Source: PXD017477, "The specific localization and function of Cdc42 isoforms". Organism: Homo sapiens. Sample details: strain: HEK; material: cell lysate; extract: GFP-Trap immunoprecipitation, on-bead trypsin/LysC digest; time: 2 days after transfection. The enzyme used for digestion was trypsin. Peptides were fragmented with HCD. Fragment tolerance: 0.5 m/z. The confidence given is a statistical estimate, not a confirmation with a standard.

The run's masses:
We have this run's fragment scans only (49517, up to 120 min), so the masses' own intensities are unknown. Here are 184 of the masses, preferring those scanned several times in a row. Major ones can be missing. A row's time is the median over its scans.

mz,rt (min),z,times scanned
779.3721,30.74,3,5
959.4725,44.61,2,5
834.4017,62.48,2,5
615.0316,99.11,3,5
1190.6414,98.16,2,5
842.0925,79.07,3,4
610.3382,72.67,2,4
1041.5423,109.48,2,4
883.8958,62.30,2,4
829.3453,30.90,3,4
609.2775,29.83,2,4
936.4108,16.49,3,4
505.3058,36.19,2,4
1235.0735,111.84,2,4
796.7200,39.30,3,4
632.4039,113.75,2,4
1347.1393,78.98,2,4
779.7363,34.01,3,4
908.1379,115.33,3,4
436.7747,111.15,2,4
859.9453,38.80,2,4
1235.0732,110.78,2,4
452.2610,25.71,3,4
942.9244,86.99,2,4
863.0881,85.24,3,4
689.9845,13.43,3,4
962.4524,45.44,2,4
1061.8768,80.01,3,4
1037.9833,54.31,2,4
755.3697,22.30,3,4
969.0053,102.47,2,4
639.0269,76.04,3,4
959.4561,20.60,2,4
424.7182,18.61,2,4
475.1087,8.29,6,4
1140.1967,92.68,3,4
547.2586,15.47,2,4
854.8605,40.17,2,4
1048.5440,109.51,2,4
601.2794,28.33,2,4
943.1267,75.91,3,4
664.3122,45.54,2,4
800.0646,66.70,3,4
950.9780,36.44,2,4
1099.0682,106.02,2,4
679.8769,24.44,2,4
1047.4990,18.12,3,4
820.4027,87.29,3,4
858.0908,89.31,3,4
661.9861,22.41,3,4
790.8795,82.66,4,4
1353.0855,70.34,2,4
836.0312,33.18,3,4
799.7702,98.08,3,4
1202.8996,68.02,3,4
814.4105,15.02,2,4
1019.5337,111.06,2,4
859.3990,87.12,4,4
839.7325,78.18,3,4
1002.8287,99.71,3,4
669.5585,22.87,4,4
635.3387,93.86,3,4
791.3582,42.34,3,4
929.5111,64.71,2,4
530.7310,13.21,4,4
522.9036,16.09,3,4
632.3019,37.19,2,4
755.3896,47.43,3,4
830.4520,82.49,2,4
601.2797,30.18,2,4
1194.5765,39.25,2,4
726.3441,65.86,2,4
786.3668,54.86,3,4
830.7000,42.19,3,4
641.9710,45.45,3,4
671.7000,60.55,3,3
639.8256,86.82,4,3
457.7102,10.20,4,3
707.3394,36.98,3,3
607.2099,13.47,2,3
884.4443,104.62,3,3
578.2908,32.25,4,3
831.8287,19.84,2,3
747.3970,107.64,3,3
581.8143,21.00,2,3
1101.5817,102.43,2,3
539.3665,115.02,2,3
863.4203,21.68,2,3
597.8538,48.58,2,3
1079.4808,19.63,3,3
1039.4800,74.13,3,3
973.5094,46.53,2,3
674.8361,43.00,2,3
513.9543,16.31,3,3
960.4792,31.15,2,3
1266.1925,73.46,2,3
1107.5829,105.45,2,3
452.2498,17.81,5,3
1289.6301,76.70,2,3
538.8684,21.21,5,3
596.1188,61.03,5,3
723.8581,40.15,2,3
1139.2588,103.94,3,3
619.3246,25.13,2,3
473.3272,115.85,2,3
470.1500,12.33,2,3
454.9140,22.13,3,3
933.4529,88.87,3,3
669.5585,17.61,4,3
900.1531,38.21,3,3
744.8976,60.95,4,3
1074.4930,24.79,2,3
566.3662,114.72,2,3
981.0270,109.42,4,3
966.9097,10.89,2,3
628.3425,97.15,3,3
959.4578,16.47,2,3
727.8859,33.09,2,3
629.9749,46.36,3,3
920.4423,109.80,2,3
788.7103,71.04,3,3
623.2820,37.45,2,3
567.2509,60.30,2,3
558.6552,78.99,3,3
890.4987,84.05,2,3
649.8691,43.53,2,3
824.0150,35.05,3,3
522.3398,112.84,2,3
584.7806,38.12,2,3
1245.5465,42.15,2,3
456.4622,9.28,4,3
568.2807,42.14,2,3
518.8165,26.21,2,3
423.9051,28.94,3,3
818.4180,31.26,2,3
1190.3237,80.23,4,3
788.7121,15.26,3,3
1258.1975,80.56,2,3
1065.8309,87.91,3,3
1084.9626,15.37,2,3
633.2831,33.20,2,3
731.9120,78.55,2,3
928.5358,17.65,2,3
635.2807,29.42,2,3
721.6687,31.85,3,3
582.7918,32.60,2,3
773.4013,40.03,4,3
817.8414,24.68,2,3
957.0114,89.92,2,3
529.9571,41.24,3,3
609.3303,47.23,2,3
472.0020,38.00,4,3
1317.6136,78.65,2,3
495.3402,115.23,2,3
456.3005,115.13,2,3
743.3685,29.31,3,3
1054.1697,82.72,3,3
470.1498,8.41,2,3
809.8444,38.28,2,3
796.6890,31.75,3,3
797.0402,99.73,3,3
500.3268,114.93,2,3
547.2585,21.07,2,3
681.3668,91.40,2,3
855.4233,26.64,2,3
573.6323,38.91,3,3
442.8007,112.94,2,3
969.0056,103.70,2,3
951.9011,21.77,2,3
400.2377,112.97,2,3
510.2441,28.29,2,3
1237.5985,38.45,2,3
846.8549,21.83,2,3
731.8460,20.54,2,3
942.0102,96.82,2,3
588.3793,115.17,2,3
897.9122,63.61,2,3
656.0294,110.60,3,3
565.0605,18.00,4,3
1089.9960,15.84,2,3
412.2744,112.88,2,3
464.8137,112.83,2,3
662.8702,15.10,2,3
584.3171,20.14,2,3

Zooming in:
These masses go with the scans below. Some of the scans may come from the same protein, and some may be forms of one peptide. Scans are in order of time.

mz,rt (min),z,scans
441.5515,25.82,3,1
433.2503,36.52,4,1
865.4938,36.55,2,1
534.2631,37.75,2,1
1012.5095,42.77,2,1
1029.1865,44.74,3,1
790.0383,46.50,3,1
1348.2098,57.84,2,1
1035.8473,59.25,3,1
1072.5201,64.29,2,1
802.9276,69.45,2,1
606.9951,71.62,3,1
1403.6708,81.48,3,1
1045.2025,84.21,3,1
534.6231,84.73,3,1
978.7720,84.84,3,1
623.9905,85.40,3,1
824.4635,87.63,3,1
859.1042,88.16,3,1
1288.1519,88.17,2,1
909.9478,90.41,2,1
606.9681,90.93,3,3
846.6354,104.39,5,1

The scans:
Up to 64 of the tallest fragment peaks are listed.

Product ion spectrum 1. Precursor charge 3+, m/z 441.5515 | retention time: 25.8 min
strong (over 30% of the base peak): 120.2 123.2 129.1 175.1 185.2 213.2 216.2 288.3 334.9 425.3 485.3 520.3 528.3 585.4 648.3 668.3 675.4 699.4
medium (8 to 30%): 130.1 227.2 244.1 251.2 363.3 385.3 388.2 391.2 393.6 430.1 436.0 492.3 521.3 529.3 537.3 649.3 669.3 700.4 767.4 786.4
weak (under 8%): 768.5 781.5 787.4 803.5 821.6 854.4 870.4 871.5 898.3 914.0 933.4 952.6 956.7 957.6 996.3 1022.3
Interpretation: SRFEQFCHLR (strong, 90%)
Protein: Insulin receptor substrate 4 (IRS4, O14654)
Peak identities: 120.2 is Imm-F, 175.1 is y1+, 213.2 is y3++, 216.2 is a2+, 227.2 is b2-NH3+, 244.1 is b2+, 288.3 is y2+, 363.3 is a3+, 391.2 is b3+, 425.3 is y3+, 492.3 is a4+, 520.3 is b4+, 521.3 is b4+ iso1, 528.3 is y4+, 529.3 is y4+ iso1, 648.3 is b5+, 649.3 is b5+ iso1, 675.4 is y5+, 767.4 is a6+, 786.4 is y6-NH3+, 787.4 is y6-NH3+ iso1, 803.5 is y6+, 870.4 is a7+, 898.3 is b7+

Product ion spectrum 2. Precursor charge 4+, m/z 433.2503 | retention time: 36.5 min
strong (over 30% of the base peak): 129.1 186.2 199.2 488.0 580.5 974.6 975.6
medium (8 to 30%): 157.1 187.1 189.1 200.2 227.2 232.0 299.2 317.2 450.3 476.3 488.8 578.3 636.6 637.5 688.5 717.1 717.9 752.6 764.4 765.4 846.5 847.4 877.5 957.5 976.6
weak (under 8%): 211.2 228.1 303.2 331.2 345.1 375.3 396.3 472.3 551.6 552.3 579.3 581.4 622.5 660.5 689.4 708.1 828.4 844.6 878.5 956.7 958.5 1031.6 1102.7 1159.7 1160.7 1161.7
Interpretation: LIAGCIGKPLGEQFRK (strong, 90%)
Protein: Exportin-5 (XPO5, Q9HAV4)
Peak identities: 129.1 is y1-H2O+, 199.2 is a2+, 227.2 is b2+, 303.2 is y2+, 450.3 is y3+, 488.0 is y8++, 578.3 is y4+, 580.5 is y10++, 688.5 is y12++, 708.1 is y13-H2O++, 717.1 is y13++, 752.6 is y14++, 764.4 is y6+, 765.4 is y6+ iso1, 877.5 is y7+, 878.5 is y7+ iso1, 957.5 is y8-NH3+, 958.5 is y8-NH3+ iso1, 974.6 is y8+, 975.6 is y8+ iso1, 1102.7 is y9+, 1159.7 is y10+, 1160.7 is y10+ iso1

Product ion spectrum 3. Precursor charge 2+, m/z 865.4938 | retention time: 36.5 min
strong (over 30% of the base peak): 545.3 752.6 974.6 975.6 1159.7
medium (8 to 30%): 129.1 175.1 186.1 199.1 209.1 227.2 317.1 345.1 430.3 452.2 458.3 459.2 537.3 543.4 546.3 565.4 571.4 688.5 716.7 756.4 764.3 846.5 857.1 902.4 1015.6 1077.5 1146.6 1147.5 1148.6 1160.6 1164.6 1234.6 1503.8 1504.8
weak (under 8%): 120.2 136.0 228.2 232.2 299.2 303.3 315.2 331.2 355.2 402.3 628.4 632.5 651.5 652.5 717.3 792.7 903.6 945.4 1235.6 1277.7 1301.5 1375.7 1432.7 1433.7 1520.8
The same neutral mass as scan 2, in a different charge state and at about the same time. Recurring here: scan 2's b2+, y2+, y6+, y8+, y10+, y12++ and y14++.
Interpretation: LIAGCIGKPLGEQFRK (strong, 90%)
Protein: Exportin-5 (XPO5, Q9HAV4)
Peak identities: 120.2 is Imm-F, 129.1 is y1-H2O+, 199.1 is a2+, 209.1 is b2-H2O+, 227.2 is b2+, 303.3 is y2+, 355.2 is b4+, 430.3 is a5+, 458.3 is b5+, 459.2 is b5+ iso1, 543.4 is a6+, 571.4 is b6+, 628.4 is b7+, 688.5 is y12++, 752.6 is y14++, 756.4 is b8+, 764.3 is y6+, 974.6 is y8+, 975.6 is y8+ iso1, 1159.7 is y10+, 1160.6 is y10+ iso1, 1375.7 is y12+, 1432.7 is y13+, 1433.7 is y13+ iso1, 1503.8 is y14+, 1504.8 is y14+ iso1

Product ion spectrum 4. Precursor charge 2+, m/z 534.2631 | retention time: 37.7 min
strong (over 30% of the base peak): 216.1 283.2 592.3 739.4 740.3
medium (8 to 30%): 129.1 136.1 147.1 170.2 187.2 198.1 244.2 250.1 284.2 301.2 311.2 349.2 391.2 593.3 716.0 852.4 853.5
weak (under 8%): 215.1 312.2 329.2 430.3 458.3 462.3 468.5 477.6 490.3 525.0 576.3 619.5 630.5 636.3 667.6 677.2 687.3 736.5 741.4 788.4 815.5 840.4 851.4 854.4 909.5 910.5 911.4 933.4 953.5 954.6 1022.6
Interpretation: GGTLFGGEVCK (strong, 90%)
Protein: Lamina-associated polypeptide 2, isoform alpha (TMPO, P42166)
Peak identities: 129.1 is y1-H2O+, 147.1 is y1+, 198.1 is b3-H2O+, 216.1 is b3+, 250.1 is y2+, 301.2 is a4+, 311.2 is b4-H2O+, 329.2 is b4+, 349.2 is y3+, 458.3 is b5-H2O+, 592.3 is y6+, 593.3 is y6+ iso1, 739.4 is y7+, 740.3 is y7+ iso1, 852.4 is y8+, 853.5 is y8+ iso1, 953.5 is y9+, 954.6 is y9+ iso1

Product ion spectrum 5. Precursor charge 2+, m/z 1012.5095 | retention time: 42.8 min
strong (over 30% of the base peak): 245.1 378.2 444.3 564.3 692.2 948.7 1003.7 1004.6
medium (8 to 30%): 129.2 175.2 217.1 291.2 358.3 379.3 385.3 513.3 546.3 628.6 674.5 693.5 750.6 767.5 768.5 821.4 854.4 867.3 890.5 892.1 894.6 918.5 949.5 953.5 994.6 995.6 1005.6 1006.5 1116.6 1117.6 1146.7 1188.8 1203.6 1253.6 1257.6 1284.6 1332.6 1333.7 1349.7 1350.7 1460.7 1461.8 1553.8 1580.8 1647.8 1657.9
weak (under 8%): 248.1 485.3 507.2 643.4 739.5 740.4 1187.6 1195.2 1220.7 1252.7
Interpretation: [+42.0106]-ACARPLISVYSEKGESSGK (strong, 90%)
Protein: Large ribosomal subunit protein uL4 (RPL4, P36578)
Peak identities: 129.2 is y1-H2O+, 217.1 is b2+, 291.2 is y3+, 378.2 is y4+, 379.3 is y4+ iso1, 444.3 is b4+, 507.2 is y5+, 513.3 is a5+, 546.3 is y6-H2O+, 564.3 is y6+, 692.2 is y7+, 739.5 is a7+, 767.5 is b7+, 768.5 is b7+ iso1, 821.4 is y8+, 854.4 is b8+, 890.5 is y9-H2O+, 953.5 is b9+, 1003.7 is p-H2O++, 1116.6 is b10+, 1117.6 is b10+ iso1, 1203.6 is b11+, 1257.6 is y12+, 1332.6 is b12+, 1333.7 is b12+ iso1, 1460.7 is b13+, 1461.8 is b13+ iso1, 1580.8 is y15+

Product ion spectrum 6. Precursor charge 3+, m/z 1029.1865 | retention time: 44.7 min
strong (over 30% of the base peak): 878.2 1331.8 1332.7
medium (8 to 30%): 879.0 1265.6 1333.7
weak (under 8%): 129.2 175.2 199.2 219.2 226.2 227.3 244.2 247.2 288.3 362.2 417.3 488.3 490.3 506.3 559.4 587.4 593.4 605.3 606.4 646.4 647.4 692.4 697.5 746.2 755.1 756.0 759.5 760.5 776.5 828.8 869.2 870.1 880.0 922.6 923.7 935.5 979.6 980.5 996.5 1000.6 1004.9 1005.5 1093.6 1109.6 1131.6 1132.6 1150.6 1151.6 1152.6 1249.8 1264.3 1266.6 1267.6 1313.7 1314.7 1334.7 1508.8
Interpretation: no reliable match

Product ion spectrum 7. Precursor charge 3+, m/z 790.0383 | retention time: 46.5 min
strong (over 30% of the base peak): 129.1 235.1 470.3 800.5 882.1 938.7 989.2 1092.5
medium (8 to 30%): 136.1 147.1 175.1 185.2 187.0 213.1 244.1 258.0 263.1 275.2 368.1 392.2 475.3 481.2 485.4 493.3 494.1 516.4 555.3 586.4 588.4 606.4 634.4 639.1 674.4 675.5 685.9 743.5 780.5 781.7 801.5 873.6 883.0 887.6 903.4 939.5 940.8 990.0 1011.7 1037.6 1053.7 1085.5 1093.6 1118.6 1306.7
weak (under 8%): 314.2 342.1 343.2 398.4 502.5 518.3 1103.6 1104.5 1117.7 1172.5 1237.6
Interpretation: DFETLYNDCTNASSRPGRPPK (strong, 90%)
Protein: Dachshund homolog 1 (DACH1, Q9UI36)
Peak identities: 129.1 is y1-H2O+, 136.1 is Imm-Y, 147.1 is y1+, 235.1 is a2+, 244.1 is y2+, 263.1 is b2+, 392.2 is b3+, 475.3 is b4-H2O+, 493.3 is b4+, 588.4 is y16+++ or b5-H2O+, 606.4 is b5+, 634.4 is y12++ or y6-NH3+, 685.9 is y13++, 743.5 is y14++, 781.7 is b14++, 800.5 is y15++, 882.1 is y16++, 938.7 is y17++, 989.2 is y18++, 1053.7 is y19++

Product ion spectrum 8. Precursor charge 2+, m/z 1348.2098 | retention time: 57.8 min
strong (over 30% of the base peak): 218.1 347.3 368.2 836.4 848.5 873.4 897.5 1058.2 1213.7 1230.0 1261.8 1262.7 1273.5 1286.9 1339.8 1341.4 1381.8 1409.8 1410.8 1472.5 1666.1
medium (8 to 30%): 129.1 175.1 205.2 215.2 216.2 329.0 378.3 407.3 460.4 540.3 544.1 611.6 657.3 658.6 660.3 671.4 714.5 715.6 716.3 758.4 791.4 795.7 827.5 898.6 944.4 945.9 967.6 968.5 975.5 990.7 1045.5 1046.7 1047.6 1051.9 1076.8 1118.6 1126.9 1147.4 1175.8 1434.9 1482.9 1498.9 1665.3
Interpretation: RPSTSQTVSTPAPVPVIESTEAIEAK (strong, 90%)
Protein: Nucleoprotein TPR (TPR, P12270)
Peak identities: 129.1 is a1+ or y1-H2O+, 218.1 is y2+, 347.3 is y3+, 460.4 is y4+, 657.3 is b6+, 660.3 is y6+, 758.4 is b7+, 848.5 is y8+, 944.4 is b9+, 1045.5 is b10+, 1118.6 is b22++ or y22-H2O++, 1213.7 is b12+, 1286.9 is y12+, 1409.8 is b14+, 1410.8 is b14+ iso1, 1482.9 is y14+

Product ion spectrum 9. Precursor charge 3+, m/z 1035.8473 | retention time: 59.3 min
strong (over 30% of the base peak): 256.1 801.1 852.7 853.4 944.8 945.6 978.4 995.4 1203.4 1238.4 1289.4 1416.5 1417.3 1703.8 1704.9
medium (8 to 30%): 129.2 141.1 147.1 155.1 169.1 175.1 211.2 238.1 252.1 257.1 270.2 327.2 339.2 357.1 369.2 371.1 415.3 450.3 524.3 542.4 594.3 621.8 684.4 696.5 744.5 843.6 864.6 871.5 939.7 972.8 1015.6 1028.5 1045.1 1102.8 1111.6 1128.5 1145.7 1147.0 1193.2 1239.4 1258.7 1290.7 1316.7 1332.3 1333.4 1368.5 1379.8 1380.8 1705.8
Interpretation: ATTPASTANSDVATIPTDTPLKEEN(deam)EGFVK (strong, 85%); something else (very weak, 15%)
Protein: C-Jun-amino-terminal kinase-interacting protein 4 (SPAG9, O60271)
Peak identities: 129.2 is y1-H2O+, 147.1 is y1+, 155.1 is b2-H2O+, 256.1 is b3-H2O+, 371.1 is b4+, 450.3 is y4+, 696.5 is y12++, 852.7 is y15++, 944.8 is y27+++, 995.4 is y18++, 1045.1 is y19++, 1102.8 is y20++, 1203.4 is y22++, 1238.4 is y23++, 1289.4 is y24++, 1290.7 is y11+, 1368.5 is y26++, 1416.5 is y27++, 1704.9 is y15+, 1705.8 is y15+ iso1

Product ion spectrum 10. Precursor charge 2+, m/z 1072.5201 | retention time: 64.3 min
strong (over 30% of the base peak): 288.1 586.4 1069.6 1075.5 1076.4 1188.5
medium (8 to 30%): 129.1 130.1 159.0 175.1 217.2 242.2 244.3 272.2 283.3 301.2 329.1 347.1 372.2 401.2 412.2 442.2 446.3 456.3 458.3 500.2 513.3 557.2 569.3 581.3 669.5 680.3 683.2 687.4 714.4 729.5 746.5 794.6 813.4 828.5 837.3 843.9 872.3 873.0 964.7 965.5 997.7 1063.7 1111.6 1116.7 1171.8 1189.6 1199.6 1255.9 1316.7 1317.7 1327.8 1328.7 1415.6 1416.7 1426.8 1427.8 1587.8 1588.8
Interpretation: SEALGVGDVKLPCEMDAQGPK (strong, 90%)
Protein: Testin (TES, Q9UGI8)
Peak identities: 129.1 is y1-H2O+, 217.2 is b2+, 244.3 is y2+, 283.3 is y3-H2O+, 288.1 is b3+, 301.2 is y3+, 401.2 is b4+, 412.2 is y4-NH3+, 458.3 is b5+, 500.2 is y5+, 557.2 is b6+, 729.5 is b8+, 746.5 is y7+, 794.6 is y15++, 828.5 is b9+, 843.9 is y16++, 964.7 is y19++, 1063.7 is p-H2O++, 1069.6 is b11+, 1075.5 is y10+, 1076.4 is y10+ iso1, 1188.5 is y11+, 1189.6 is y11+ iso1, 1316.7 is y12+, 1317.7 is y12+ iso1, 1415.6 is y13+, 1587.8 is y15+, 1588.8 is y15+ iso1

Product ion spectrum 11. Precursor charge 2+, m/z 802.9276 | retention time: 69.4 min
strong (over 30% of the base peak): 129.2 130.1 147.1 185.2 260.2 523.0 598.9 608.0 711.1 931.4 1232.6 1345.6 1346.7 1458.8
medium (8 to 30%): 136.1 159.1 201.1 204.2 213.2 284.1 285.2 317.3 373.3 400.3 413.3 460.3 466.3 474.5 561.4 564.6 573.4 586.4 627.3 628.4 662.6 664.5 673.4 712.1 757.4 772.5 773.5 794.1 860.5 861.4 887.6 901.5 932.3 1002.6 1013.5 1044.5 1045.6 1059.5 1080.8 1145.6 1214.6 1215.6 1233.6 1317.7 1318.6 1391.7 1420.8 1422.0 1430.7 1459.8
Interpretation: MREWGAEALTSLIK (very strong, 99%)
Protein: Protein MON2 homolog (MON2, Q7Z3U7)
Peak identities: 129.2 is y1-H2O+, 147.1 is y1+, 159.1 is Imm-W, 260.2 is y2+, 373.3 is y3+, 460.3 is y4+, 466.3 is b8++, 523.0 is b9++, 561.4 is y5+, 573.4 is b10++, 673.4 is b12++, 794.1 is p-H2O++, 860.5 is b7+, 861.4 is b7+ iso1, 931.4 is b8+, 932.3 is b8+ iso1, 1002.6 is y10+, 1044.5 is b9+, 1145.6 is b10+, 1214.6 is b11-H2O+, 1215.6 is b11-H2O+ iso1, 1232.6 is b11+, 1233.6 is b11+ iso1, 1317.7 is y12+, 1318.6 is y12+ iso1, 1345.6 is b12+, 1346.7 is b12+ iso1, 1430.7 is a13+, 1458.8 is b13+, 1459.8 is b13+ iso1

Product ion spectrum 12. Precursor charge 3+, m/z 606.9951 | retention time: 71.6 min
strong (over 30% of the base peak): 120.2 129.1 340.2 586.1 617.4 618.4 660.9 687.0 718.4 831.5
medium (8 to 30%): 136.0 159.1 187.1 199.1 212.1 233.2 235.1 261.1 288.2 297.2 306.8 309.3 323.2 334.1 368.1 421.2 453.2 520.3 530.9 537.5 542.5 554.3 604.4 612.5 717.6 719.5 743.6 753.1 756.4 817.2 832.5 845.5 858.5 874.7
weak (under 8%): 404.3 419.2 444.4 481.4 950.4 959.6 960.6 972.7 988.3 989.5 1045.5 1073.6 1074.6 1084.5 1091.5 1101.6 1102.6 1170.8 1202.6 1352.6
Interpretation: EGQAIIFVIDSSDRLR (very strong, 99%)
Protein: ADP-ribosylation factor-like protein 6 (ARL6, Q9H0F7)
Peak identities: 120.2 is Imm-F, 159.1 is a2+, 187.1 is b2+, 288.2 is y2+, 297.2 is b3-H2O+, 306.8 is b6++, 368.1 is b4-H2O+, 444.4 is y3+, 530.9 is y9++, 542.5 is y4-NH3+, 604.4 is y10++, 612.5 is b6+, 660.9 is y11++, 717.6 is y12++, 753.1 is y13++, 817.2 is y14++, 845.5 is y15++, 858.5 is b8+

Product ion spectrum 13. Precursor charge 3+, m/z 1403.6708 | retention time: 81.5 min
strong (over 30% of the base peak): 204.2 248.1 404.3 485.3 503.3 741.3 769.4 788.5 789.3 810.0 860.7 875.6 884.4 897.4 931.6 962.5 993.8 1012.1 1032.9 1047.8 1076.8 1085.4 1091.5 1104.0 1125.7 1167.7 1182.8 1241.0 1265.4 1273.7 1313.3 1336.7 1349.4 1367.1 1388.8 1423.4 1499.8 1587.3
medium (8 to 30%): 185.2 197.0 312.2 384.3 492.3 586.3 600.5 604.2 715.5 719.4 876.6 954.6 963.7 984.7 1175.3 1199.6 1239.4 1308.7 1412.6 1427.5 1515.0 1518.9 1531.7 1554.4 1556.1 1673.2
Interpretation: RNLTNGLNANMGFQTSGFNMPVNTNQNFYSSPSTVGVTK isolated at M+1 (strong, 85%); something else (very weak, 15%)
Protein: SCY1-like protein 2 (SCYL2, Q6P3W7)
Peak identities: 248.1 is y2+, 384.3 is b3+, 404.3 is y4+, 485.3 is b4+, 503.3 is y5+, 586.3 is y6-H2O+, 600.5 is b11++, 604.2 is y6+, 769.4 is b7+, 788.5 is y8+, 875.6 is y9+, 876.6 is y9+ iso1, 954.6 is b9+, 962.5 is y10+, 1125.7 is y11+, 1199.6 is b11+, 1531.7 is b14+

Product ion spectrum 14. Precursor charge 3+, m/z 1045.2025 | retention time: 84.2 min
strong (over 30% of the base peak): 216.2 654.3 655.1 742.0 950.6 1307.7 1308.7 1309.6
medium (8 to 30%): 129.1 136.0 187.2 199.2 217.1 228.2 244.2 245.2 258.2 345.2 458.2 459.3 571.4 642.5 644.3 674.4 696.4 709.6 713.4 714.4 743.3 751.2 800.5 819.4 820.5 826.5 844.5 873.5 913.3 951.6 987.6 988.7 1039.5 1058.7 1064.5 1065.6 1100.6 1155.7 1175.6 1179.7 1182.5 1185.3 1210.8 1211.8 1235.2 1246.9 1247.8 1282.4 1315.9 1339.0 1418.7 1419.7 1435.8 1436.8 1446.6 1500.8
Interpretation: NTEILAALKENSSEVVQPFLMGCGTKEPK (strong, 90%)
Protein: Protein MON2 homolog (MON2, Q7Z3U7)
Peak identities: 129.1 is y1-H2O+, 187.2 is y3++, 199.2 is b2-NH3+, 216.2 is b2+, 244.2 is y2+, 345.2 is b3+, 458.2 is b4+, 459.3 is b4+ iso1, 571.4 is b5+, 642.5 is b6+, 654.3 is y12++, 696.4 is b7-NH3+, 713.4 is b7+, 742.0 is b14-H2O++, 751.2 is b14++, 800.5 is b15++, 819.4 is y8+, 820.5 is y8+ iso1, 826.5 is b8+, 950.6 is y9+, 951.6 is y9+ iso1, 1039.5 is p-H2O+++, 1179.7 is b11-H2O+, 1246.9 is y23++, 1282.4 is y24++, 1307.7 is y12+, 1308.7 is y12+ iso1, 1339.0 is y25++, 1435.8 is y13+, 1436.8 is b27-H2O++, 1500.8 is b14+

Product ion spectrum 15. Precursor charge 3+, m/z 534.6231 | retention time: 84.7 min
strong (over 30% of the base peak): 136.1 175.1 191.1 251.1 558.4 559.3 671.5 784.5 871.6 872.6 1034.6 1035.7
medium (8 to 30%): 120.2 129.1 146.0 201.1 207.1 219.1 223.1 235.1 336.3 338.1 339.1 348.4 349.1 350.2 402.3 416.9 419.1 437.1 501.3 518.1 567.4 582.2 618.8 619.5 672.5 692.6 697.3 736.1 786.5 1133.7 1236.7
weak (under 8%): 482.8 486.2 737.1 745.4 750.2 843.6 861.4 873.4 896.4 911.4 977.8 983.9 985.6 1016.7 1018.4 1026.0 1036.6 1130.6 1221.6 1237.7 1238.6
Interpretation: MSFCVYSILGVVKR (strong, 90%)
Protein: Exportin-5 (XPO5, Q9HAV4)
Peak identities: 120.2 is Imm-F, 136.1 is Imm-Y, 175.1 is y1+, 191.1 is a2+, 201.1 is b2-H2O+, 219.1 is b2+, 235.1 is b4++, 251.1 is y4++, 336.3 is y6++, 338.1 is a3+, 402.3 is y3+, 501.3 is y4+, 518.1 is y9++, 558.4 is y5+, 559.3 is y5+ iso1, 567.4 is y10++, 618.8 is y11++, 671.5 is y6+, 672.5 is y6+ iso1, 692.6 is y12++, 736.1 is y13++, 784.5 is y7+, 871.6 is y8+, 872.6 is y8+ iso1, 1016.7 is y9-H2O+, 1034.6 is y9+, 1035.7 is y9+ iso1, 1133.7 is y10+, 1236.7 is y11+, 1237.7 is y11+ iso1

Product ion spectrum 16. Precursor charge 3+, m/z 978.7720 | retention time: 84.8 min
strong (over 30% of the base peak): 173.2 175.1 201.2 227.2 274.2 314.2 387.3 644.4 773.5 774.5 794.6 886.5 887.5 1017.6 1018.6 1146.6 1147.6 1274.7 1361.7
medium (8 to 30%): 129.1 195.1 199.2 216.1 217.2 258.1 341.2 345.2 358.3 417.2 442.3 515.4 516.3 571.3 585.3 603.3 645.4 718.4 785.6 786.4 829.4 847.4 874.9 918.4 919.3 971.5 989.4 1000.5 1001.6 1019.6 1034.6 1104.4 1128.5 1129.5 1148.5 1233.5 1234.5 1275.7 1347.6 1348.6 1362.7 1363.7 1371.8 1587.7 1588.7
Interpretation: SLLCGEDEAADENPESQEMLEEQLVR (strong, 90%)
Protein: Exportin-5 (XPO5, Q9HAV4)
Peak identities: 173.2 is a2+, 175.1 is y1+, 201.2 is b2+, 258.1 is y4++, 274.2 is y2+, 314.2 is b3+, 387.3 is y3+, 417.2 is b4+, 515.4 is y4+, 585.3 is b6-H2O+, 603.3 is b6+, 644.4 is y5+, 645.4 is y5+ iso1, 718.4 is b7+, 773.5 is y6+, 774.5 is y6+ iso1, 785.6 is y13-H2O++, 794.6 is y13++, 829.4 is b8-H2O+, 847.4 is b8+, 886.5 is y7+, 887.5 is y7+ iso1, 918.4 is b9+, 971.5 is b10-H2O+, 989.4 is b10+, 1017.6 is y8+, 1018.6 is y8+ iso1, 1104.4 is b11+, 1146.6 is y9+, 1147.6 is y9+ iso1, 1233.5 is b12+, 1234.5 is b12+ iso1, 1274.7 is y10+, 1275.7 is y10+ iso1, 1347.6 is b13+, 1348.6 is b13+ iso1, 1361.7 is y11+, 1362.7 is y11+ iso1, 1371.8 is b25-H2O++, 1587.7 is y13+, 1588.7 is y13+ iso1

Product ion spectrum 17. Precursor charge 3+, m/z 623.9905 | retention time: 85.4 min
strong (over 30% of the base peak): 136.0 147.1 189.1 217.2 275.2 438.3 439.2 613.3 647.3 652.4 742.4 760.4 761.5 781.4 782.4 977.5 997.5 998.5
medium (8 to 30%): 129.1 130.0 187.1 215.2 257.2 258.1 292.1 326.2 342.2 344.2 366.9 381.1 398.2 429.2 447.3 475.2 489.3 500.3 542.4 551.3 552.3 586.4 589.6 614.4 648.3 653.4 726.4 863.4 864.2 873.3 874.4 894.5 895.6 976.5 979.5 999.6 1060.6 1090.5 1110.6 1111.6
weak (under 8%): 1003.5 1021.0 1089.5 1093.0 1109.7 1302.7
Interpretation: FGHGTFLLCLETIYQK (strong, 90%)
Protein: Haloacid dehalogenase-like hydrolase domain-containing 5 (HDHD5, Q9BXW7)
Peak identities: 129.1 is y1-H2O+, 136.0 is Imm-Y, 147.1 is y1+, 187.1 is b2-H2O+, 257.2 is y2-H2O+, 258.1 is y2-NH3+, 275.2 is y2+, 342.2 is b3+, 438.3 is y3+, 500.3 is b5+, 551.3 is y4+, 647.3 is b6+, 648.3 is b6+ iso1, 652.4 is y5+, 653.4 is y5+ iso1, 742.4 is b7-H2O+, 760.4 is b7+, 761.5 is b7+ iso1, 781.4 is y6+, 782.4 is y6+ iso1, 873.3 is b8+, 874.4 is b8+ iso1, 894.5 is y7+, 895.6 is y7+ iso1, 976.5 is b9+, 979.5 is y8-H2O+, 997.5 is y8+, 998.5 is y8+ iso1, 1089.5 is b10+, 1110.6 is y9+, 1111.6 is y9+ iso1

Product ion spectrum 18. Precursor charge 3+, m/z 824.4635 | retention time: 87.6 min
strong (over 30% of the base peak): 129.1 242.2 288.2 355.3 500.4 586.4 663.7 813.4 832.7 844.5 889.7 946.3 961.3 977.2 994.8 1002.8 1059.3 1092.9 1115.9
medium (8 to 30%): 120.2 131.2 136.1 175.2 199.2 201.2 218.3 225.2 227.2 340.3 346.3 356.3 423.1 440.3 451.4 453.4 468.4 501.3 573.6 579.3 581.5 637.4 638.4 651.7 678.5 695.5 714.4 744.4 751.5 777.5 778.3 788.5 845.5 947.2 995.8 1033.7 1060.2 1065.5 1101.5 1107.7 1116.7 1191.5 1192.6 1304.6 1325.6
Interpretation: LQLLLLNPLKEMSNINHPDIR (very strong, 99%)
Protein: Protein MON2 homolog (MON2, Q7Z3U7)
Peak identities: 175.2 is y1+, 225.2 is b2-NH3+, 242.2 is b2+, 288.2 is y2+, 355.3 is b3+, 356.3 is b3+ iso1, 440.3 is a4+, 451.4 is b4-NH3+, 453.4 is b8++, 468.4 is b4+, 500.4 is y4+, 501.3 is y4+ iso1, 581.5 is b5+, 637.4 is y5+, 663.7 is y11++, 744.4 is y19+++, 751.5 is y6+, 832.7 is y14++, 889.7 is y15++, 946.3 is y16++, 1002.8 is y17++, 1059.3 is y18++, 1065.5 is y9+, 1092.9 is b19++, 1115.9 is y19++, 1325.6 is y11+

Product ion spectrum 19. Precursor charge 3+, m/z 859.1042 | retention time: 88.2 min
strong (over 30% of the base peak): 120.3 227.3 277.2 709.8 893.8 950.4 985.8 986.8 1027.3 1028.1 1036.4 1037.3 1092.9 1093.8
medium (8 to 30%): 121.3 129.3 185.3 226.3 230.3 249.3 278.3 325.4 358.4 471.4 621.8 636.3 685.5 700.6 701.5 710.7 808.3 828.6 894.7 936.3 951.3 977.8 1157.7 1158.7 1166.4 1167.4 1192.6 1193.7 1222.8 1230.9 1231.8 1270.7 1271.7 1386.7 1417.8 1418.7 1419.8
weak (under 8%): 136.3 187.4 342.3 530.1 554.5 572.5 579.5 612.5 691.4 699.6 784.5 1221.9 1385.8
Interpretation: KTKPMLETEVLDNDGGGLATIFEP (very strong, 99%)
Protein: Exportin-5 (XPO5, Q9HAV4)
Peak identities: 120.3 is Imm-F, 230.3 is b2+, 358.4 is b3+, 579.5 is b10++, 636.3 is b11++, 699.6 is b6+, 808.3 is b14++, 828.6 is b7+, 893.8 is b17++, 950.4 is b18++, 985.8 is b19++, 1036.4 is b20++, 1092.9 is b21++, 1157.7 is b10+, 1158.7 is b10+ iso1, 1166.4 is b22++, 1230.9 is b23++, 1270.7 is b11+, 1385.8 is b12+, 1418.7 is y14+, 1419.8 is y14+ iso1

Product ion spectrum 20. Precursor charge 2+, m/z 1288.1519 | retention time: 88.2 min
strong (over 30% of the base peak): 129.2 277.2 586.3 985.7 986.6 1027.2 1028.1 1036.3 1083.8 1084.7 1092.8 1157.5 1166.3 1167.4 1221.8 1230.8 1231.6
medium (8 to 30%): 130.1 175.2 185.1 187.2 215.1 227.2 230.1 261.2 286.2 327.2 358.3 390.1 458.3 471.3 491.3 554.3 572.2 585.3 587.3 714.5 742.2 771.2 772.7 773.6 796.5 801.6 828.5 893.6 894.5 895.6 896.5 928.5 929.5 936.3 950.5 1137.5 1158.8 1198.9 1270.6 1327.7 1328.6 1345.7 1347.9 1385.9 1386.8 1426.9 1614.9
The same neutral mass as scan 19, in a different charge state and at about the same time. Recurring here: that scan's b11+, b12+, b17++, b19++, b20++, b21++, b22++ and b23++.
Interpretation: KTKPMLETEVLDNDGGGLATIFEP (very strong, 99%)
Protein: Exportin-5 (XPO5, Q9HAV4)
Peak identities: 230.1 is b2+, 358.3 is b3+, 586.3 is b5+, 587.3 is b5+ iso1, 828.5 is b7+, 893.6 is b17++, 985.7 is b19++, 1036.3 is b20++, 1092.8 is b21++, 1157.5 is b10+, 1166.3 is b22++, 1230.8 is b23++, 1270.6 is b11+, 1385.9 is b12+, 1386.8 is b12+ iso1, 1614.9 is b14+

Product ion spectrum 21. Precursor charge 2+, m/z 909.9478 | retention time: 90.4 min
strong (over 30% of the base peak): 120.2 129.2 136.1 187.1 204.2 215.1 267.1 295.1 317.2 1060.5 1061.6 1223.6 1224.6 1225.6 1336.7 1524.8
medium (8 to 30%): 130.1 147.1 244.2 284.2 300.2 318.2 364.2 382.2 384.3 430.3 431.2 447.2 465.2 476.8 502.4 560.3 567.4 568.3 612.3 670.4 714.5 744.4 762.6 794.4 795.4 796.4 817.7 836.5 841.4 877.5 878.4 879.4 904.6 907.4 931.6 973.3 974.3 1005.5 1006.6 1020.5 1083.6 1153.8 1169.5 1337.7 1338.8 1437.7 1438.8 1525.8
Interpretation: FFSTLYENCFHILGK (strong, 90%)
Protein: Exportin-5 (XPO5, Q9HAV4)
Peak identities: 129.2 is y1-H2O+, 136.1 is Imm-Y, 147.1 is y1+, 187.1 is y2-NH3+, 204.2 is y2+, 267.1 is a2+, 295.1 is b2+, 300.2 is y3-NH3+, 317.2 is y3+, 364.2 is b3-H2O+, 382.2 is b3+, 430.3 is y4+, 465.2 is b4-H2O+, 567.4 is y5+, 612.3 is y10++, 714.5 is y6+, 836.5 is y14++, 931.6 is y8+, 1060.5 is y9+, 1061.6 is y9+ iso1, 1223.6 is y10+, 1224.6 is y10+ iso1, 1336.7 is y11+, 1337.7 is y11+ iso1, 1437.7 is y12+, 1438.8 is y12+ iso1, 1524.8 is y13+, 1525.8 is y13+ iso1

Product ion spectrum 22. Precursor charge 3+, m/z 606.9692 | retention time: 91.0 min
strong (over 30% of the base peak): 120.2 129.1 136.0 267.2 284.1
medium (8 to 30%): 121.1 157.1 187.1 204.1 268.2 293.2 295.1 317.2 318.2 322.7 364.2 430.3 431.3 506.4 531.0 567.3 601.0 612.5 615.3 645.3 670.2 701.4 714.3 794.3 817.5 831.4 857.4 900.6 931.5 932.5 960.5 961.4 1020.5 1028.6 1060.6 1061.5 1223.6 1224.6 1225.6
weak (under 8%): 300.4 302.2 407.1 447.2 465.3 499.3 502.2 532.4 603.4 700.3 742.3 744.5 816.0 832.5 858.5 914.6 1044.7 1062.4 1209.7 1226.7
The same neutral mass as scan 21, at another charge. Shared peaks include that scan's y3+, y4+, y5+, y6+, y8+, y9+, y10+ and y10++.
Interpretation: FFSTLYENCFHILGK (strong, 90%)
Protein: Exportin-5 (XPO5, Q9HAV4)
Peak identities: 120.2 is Imm-F, 129.1 is y1-H2O+, 136.0 is Imm-Y, 187.1 is y2-NH3+, 204.1 is y2+, 267.2 is a2+, 284.1 is y5++, 295.1 is b2+, 317.2 is y3+, 364.2 is b3-H2O+, 430.3 is y4+, 465.3 is b4-H2O+, 502.2 is b8++, 531.0 is y9++, 567.3 is y5+, 601.0 is p-H2O+++, 603.4 is y10-H2O++, 612.5 is y10++, 714.3 is y6+, 817.5 is y7+, 931.5 is y8+, 1060.6 is y9+, 1223.6 is y10+, 1224.6 is y10+ iso1

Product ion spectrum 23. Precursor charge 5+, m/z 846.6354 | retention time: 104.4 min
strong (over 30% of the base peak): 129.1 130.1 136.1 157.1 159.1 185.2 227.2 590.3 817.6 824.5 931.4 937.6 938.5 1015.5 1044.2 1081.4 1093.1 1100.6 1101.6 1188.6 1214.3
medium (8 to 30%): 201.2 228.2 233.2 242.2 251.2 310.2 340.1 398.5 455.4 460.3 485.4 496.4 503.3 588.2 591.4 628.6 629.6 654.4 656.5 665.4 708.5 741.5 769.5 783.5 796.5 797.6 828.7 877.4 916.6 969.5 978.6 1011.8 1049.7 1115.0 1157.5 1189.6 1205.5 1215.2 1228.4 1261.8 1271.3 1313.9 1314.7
Interpretation: ALVAFHQGIYPELYSILESHSFESANHPLLQQLWYK (strong, 90%)
Protein: Homeobox protein SIX4 (SIX4, Q9UIU6)
Peak identities: 129.1 is y1-H2O+, 136.1 is Imm-Y, 157.1 is a2+, 159.1 is Imm-W, 185.2 is b2+, 310.2 is y2+, 496.4 is y3+, 796.5 is a8+, 824.5 is b8+, 937.6 is b9+, 938.5 is b9+ iso1, 978.6 is y7+, 1011.8 is y25+++, 1044.2 is y26+++, 1049.7 is y17++, 1093.1 is y18++, 1100.6 is b10+, 1157.5 is y19++, 1188.6 is y9+, 1189.6 is y9+ iso1, 1214.3 is y20++, 1261.8 is y21-H2O++

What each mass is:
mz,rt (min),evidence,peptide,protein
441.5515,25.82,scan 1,SRFEQFCHLR,IRS4
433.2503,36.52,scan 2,LIAGCIGKPLGEQFRK,XPO5
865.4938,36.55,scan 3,LIAGCIGKPLGEQFRK,XPO5
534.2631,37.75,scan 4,GGTLFGGEVCK,TMPO
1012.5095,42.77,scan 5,[+42.0106]-ACARPLISVYSEKGESSGK,RPL4
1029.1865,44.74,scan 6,no label,-
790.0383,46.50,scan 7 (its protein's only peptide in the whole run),DFETLYNDCTNASSRPGRPPK,DACH1 (rests on one peptide)
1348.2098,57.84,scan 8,RPSTSQTVSTPAPVPVIESTEAIEAK,TPR
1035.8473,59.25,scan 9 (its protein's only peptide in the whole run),ATTPASTANSDVATIPTDTPLKEEN(deam)EGFVK,SPAG9 (rests on one peptide)
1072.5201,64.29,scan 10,SEALGVGDVKLPCEMDAQGPK,TES
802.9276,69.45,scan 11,MREWGAEALTSLIK,MON2
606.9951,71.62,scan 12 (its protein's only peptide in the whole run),EGQAIIFVIDSSDRLR,ARL6 (rests on one peptide)
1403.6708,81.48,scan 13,RNLTNGLNANMGFQTSGFNMPVNTNQNFYSSPSTVGVTK isolated at M+1,SCYL2
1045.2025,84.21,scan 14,NTEILAALKENSSEVVQPFLMGCGTKEPK,MON2
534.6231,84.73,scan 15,MSFCVYSILGVVKR,XPO5
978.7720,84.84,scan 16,SLLCGEDEAADENPESQEMLEEQLVR,XPO5
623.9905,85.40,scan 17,FGHGTFLLCLETIYQK,HDHD5
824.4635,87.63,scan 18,LQLLLLNPLKEMSNINHPDIR,MON2
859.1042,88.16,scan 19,KTKPMLETEVLDNDGGGLATIFEP,XPO5
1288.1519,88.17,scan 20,KTKPMLETEVLDNDGGGLATIFEP,XPO5
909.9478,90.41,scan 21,FFSTLYENCFHILGK,XPO5
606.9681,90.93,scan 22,FFSTLYENCFHILGK,XPO5
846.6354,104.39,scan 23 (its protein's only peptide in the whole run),ALVAFHQGIYPELYSILESHSFESANHPLLQQLWYK,SIX4 (rests on one peptide)

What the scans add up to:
- Scans 2, 3, 15, 16, 19, 20, 21 and 22: 5 peptides of Exportin-5 (XPO5, Q9HAV4). These scans cover residues 721-734, 839-853, 938-963, 1153-1168 and 1181-1204 of its 1204 residues.
- Scans 11, 14 and 18: 3 peptides of Protein MON2 homolog (MON2, Q7Z3U7). These scans cover residues 53-81, 831-844 and 861-881 of its 1717 residues.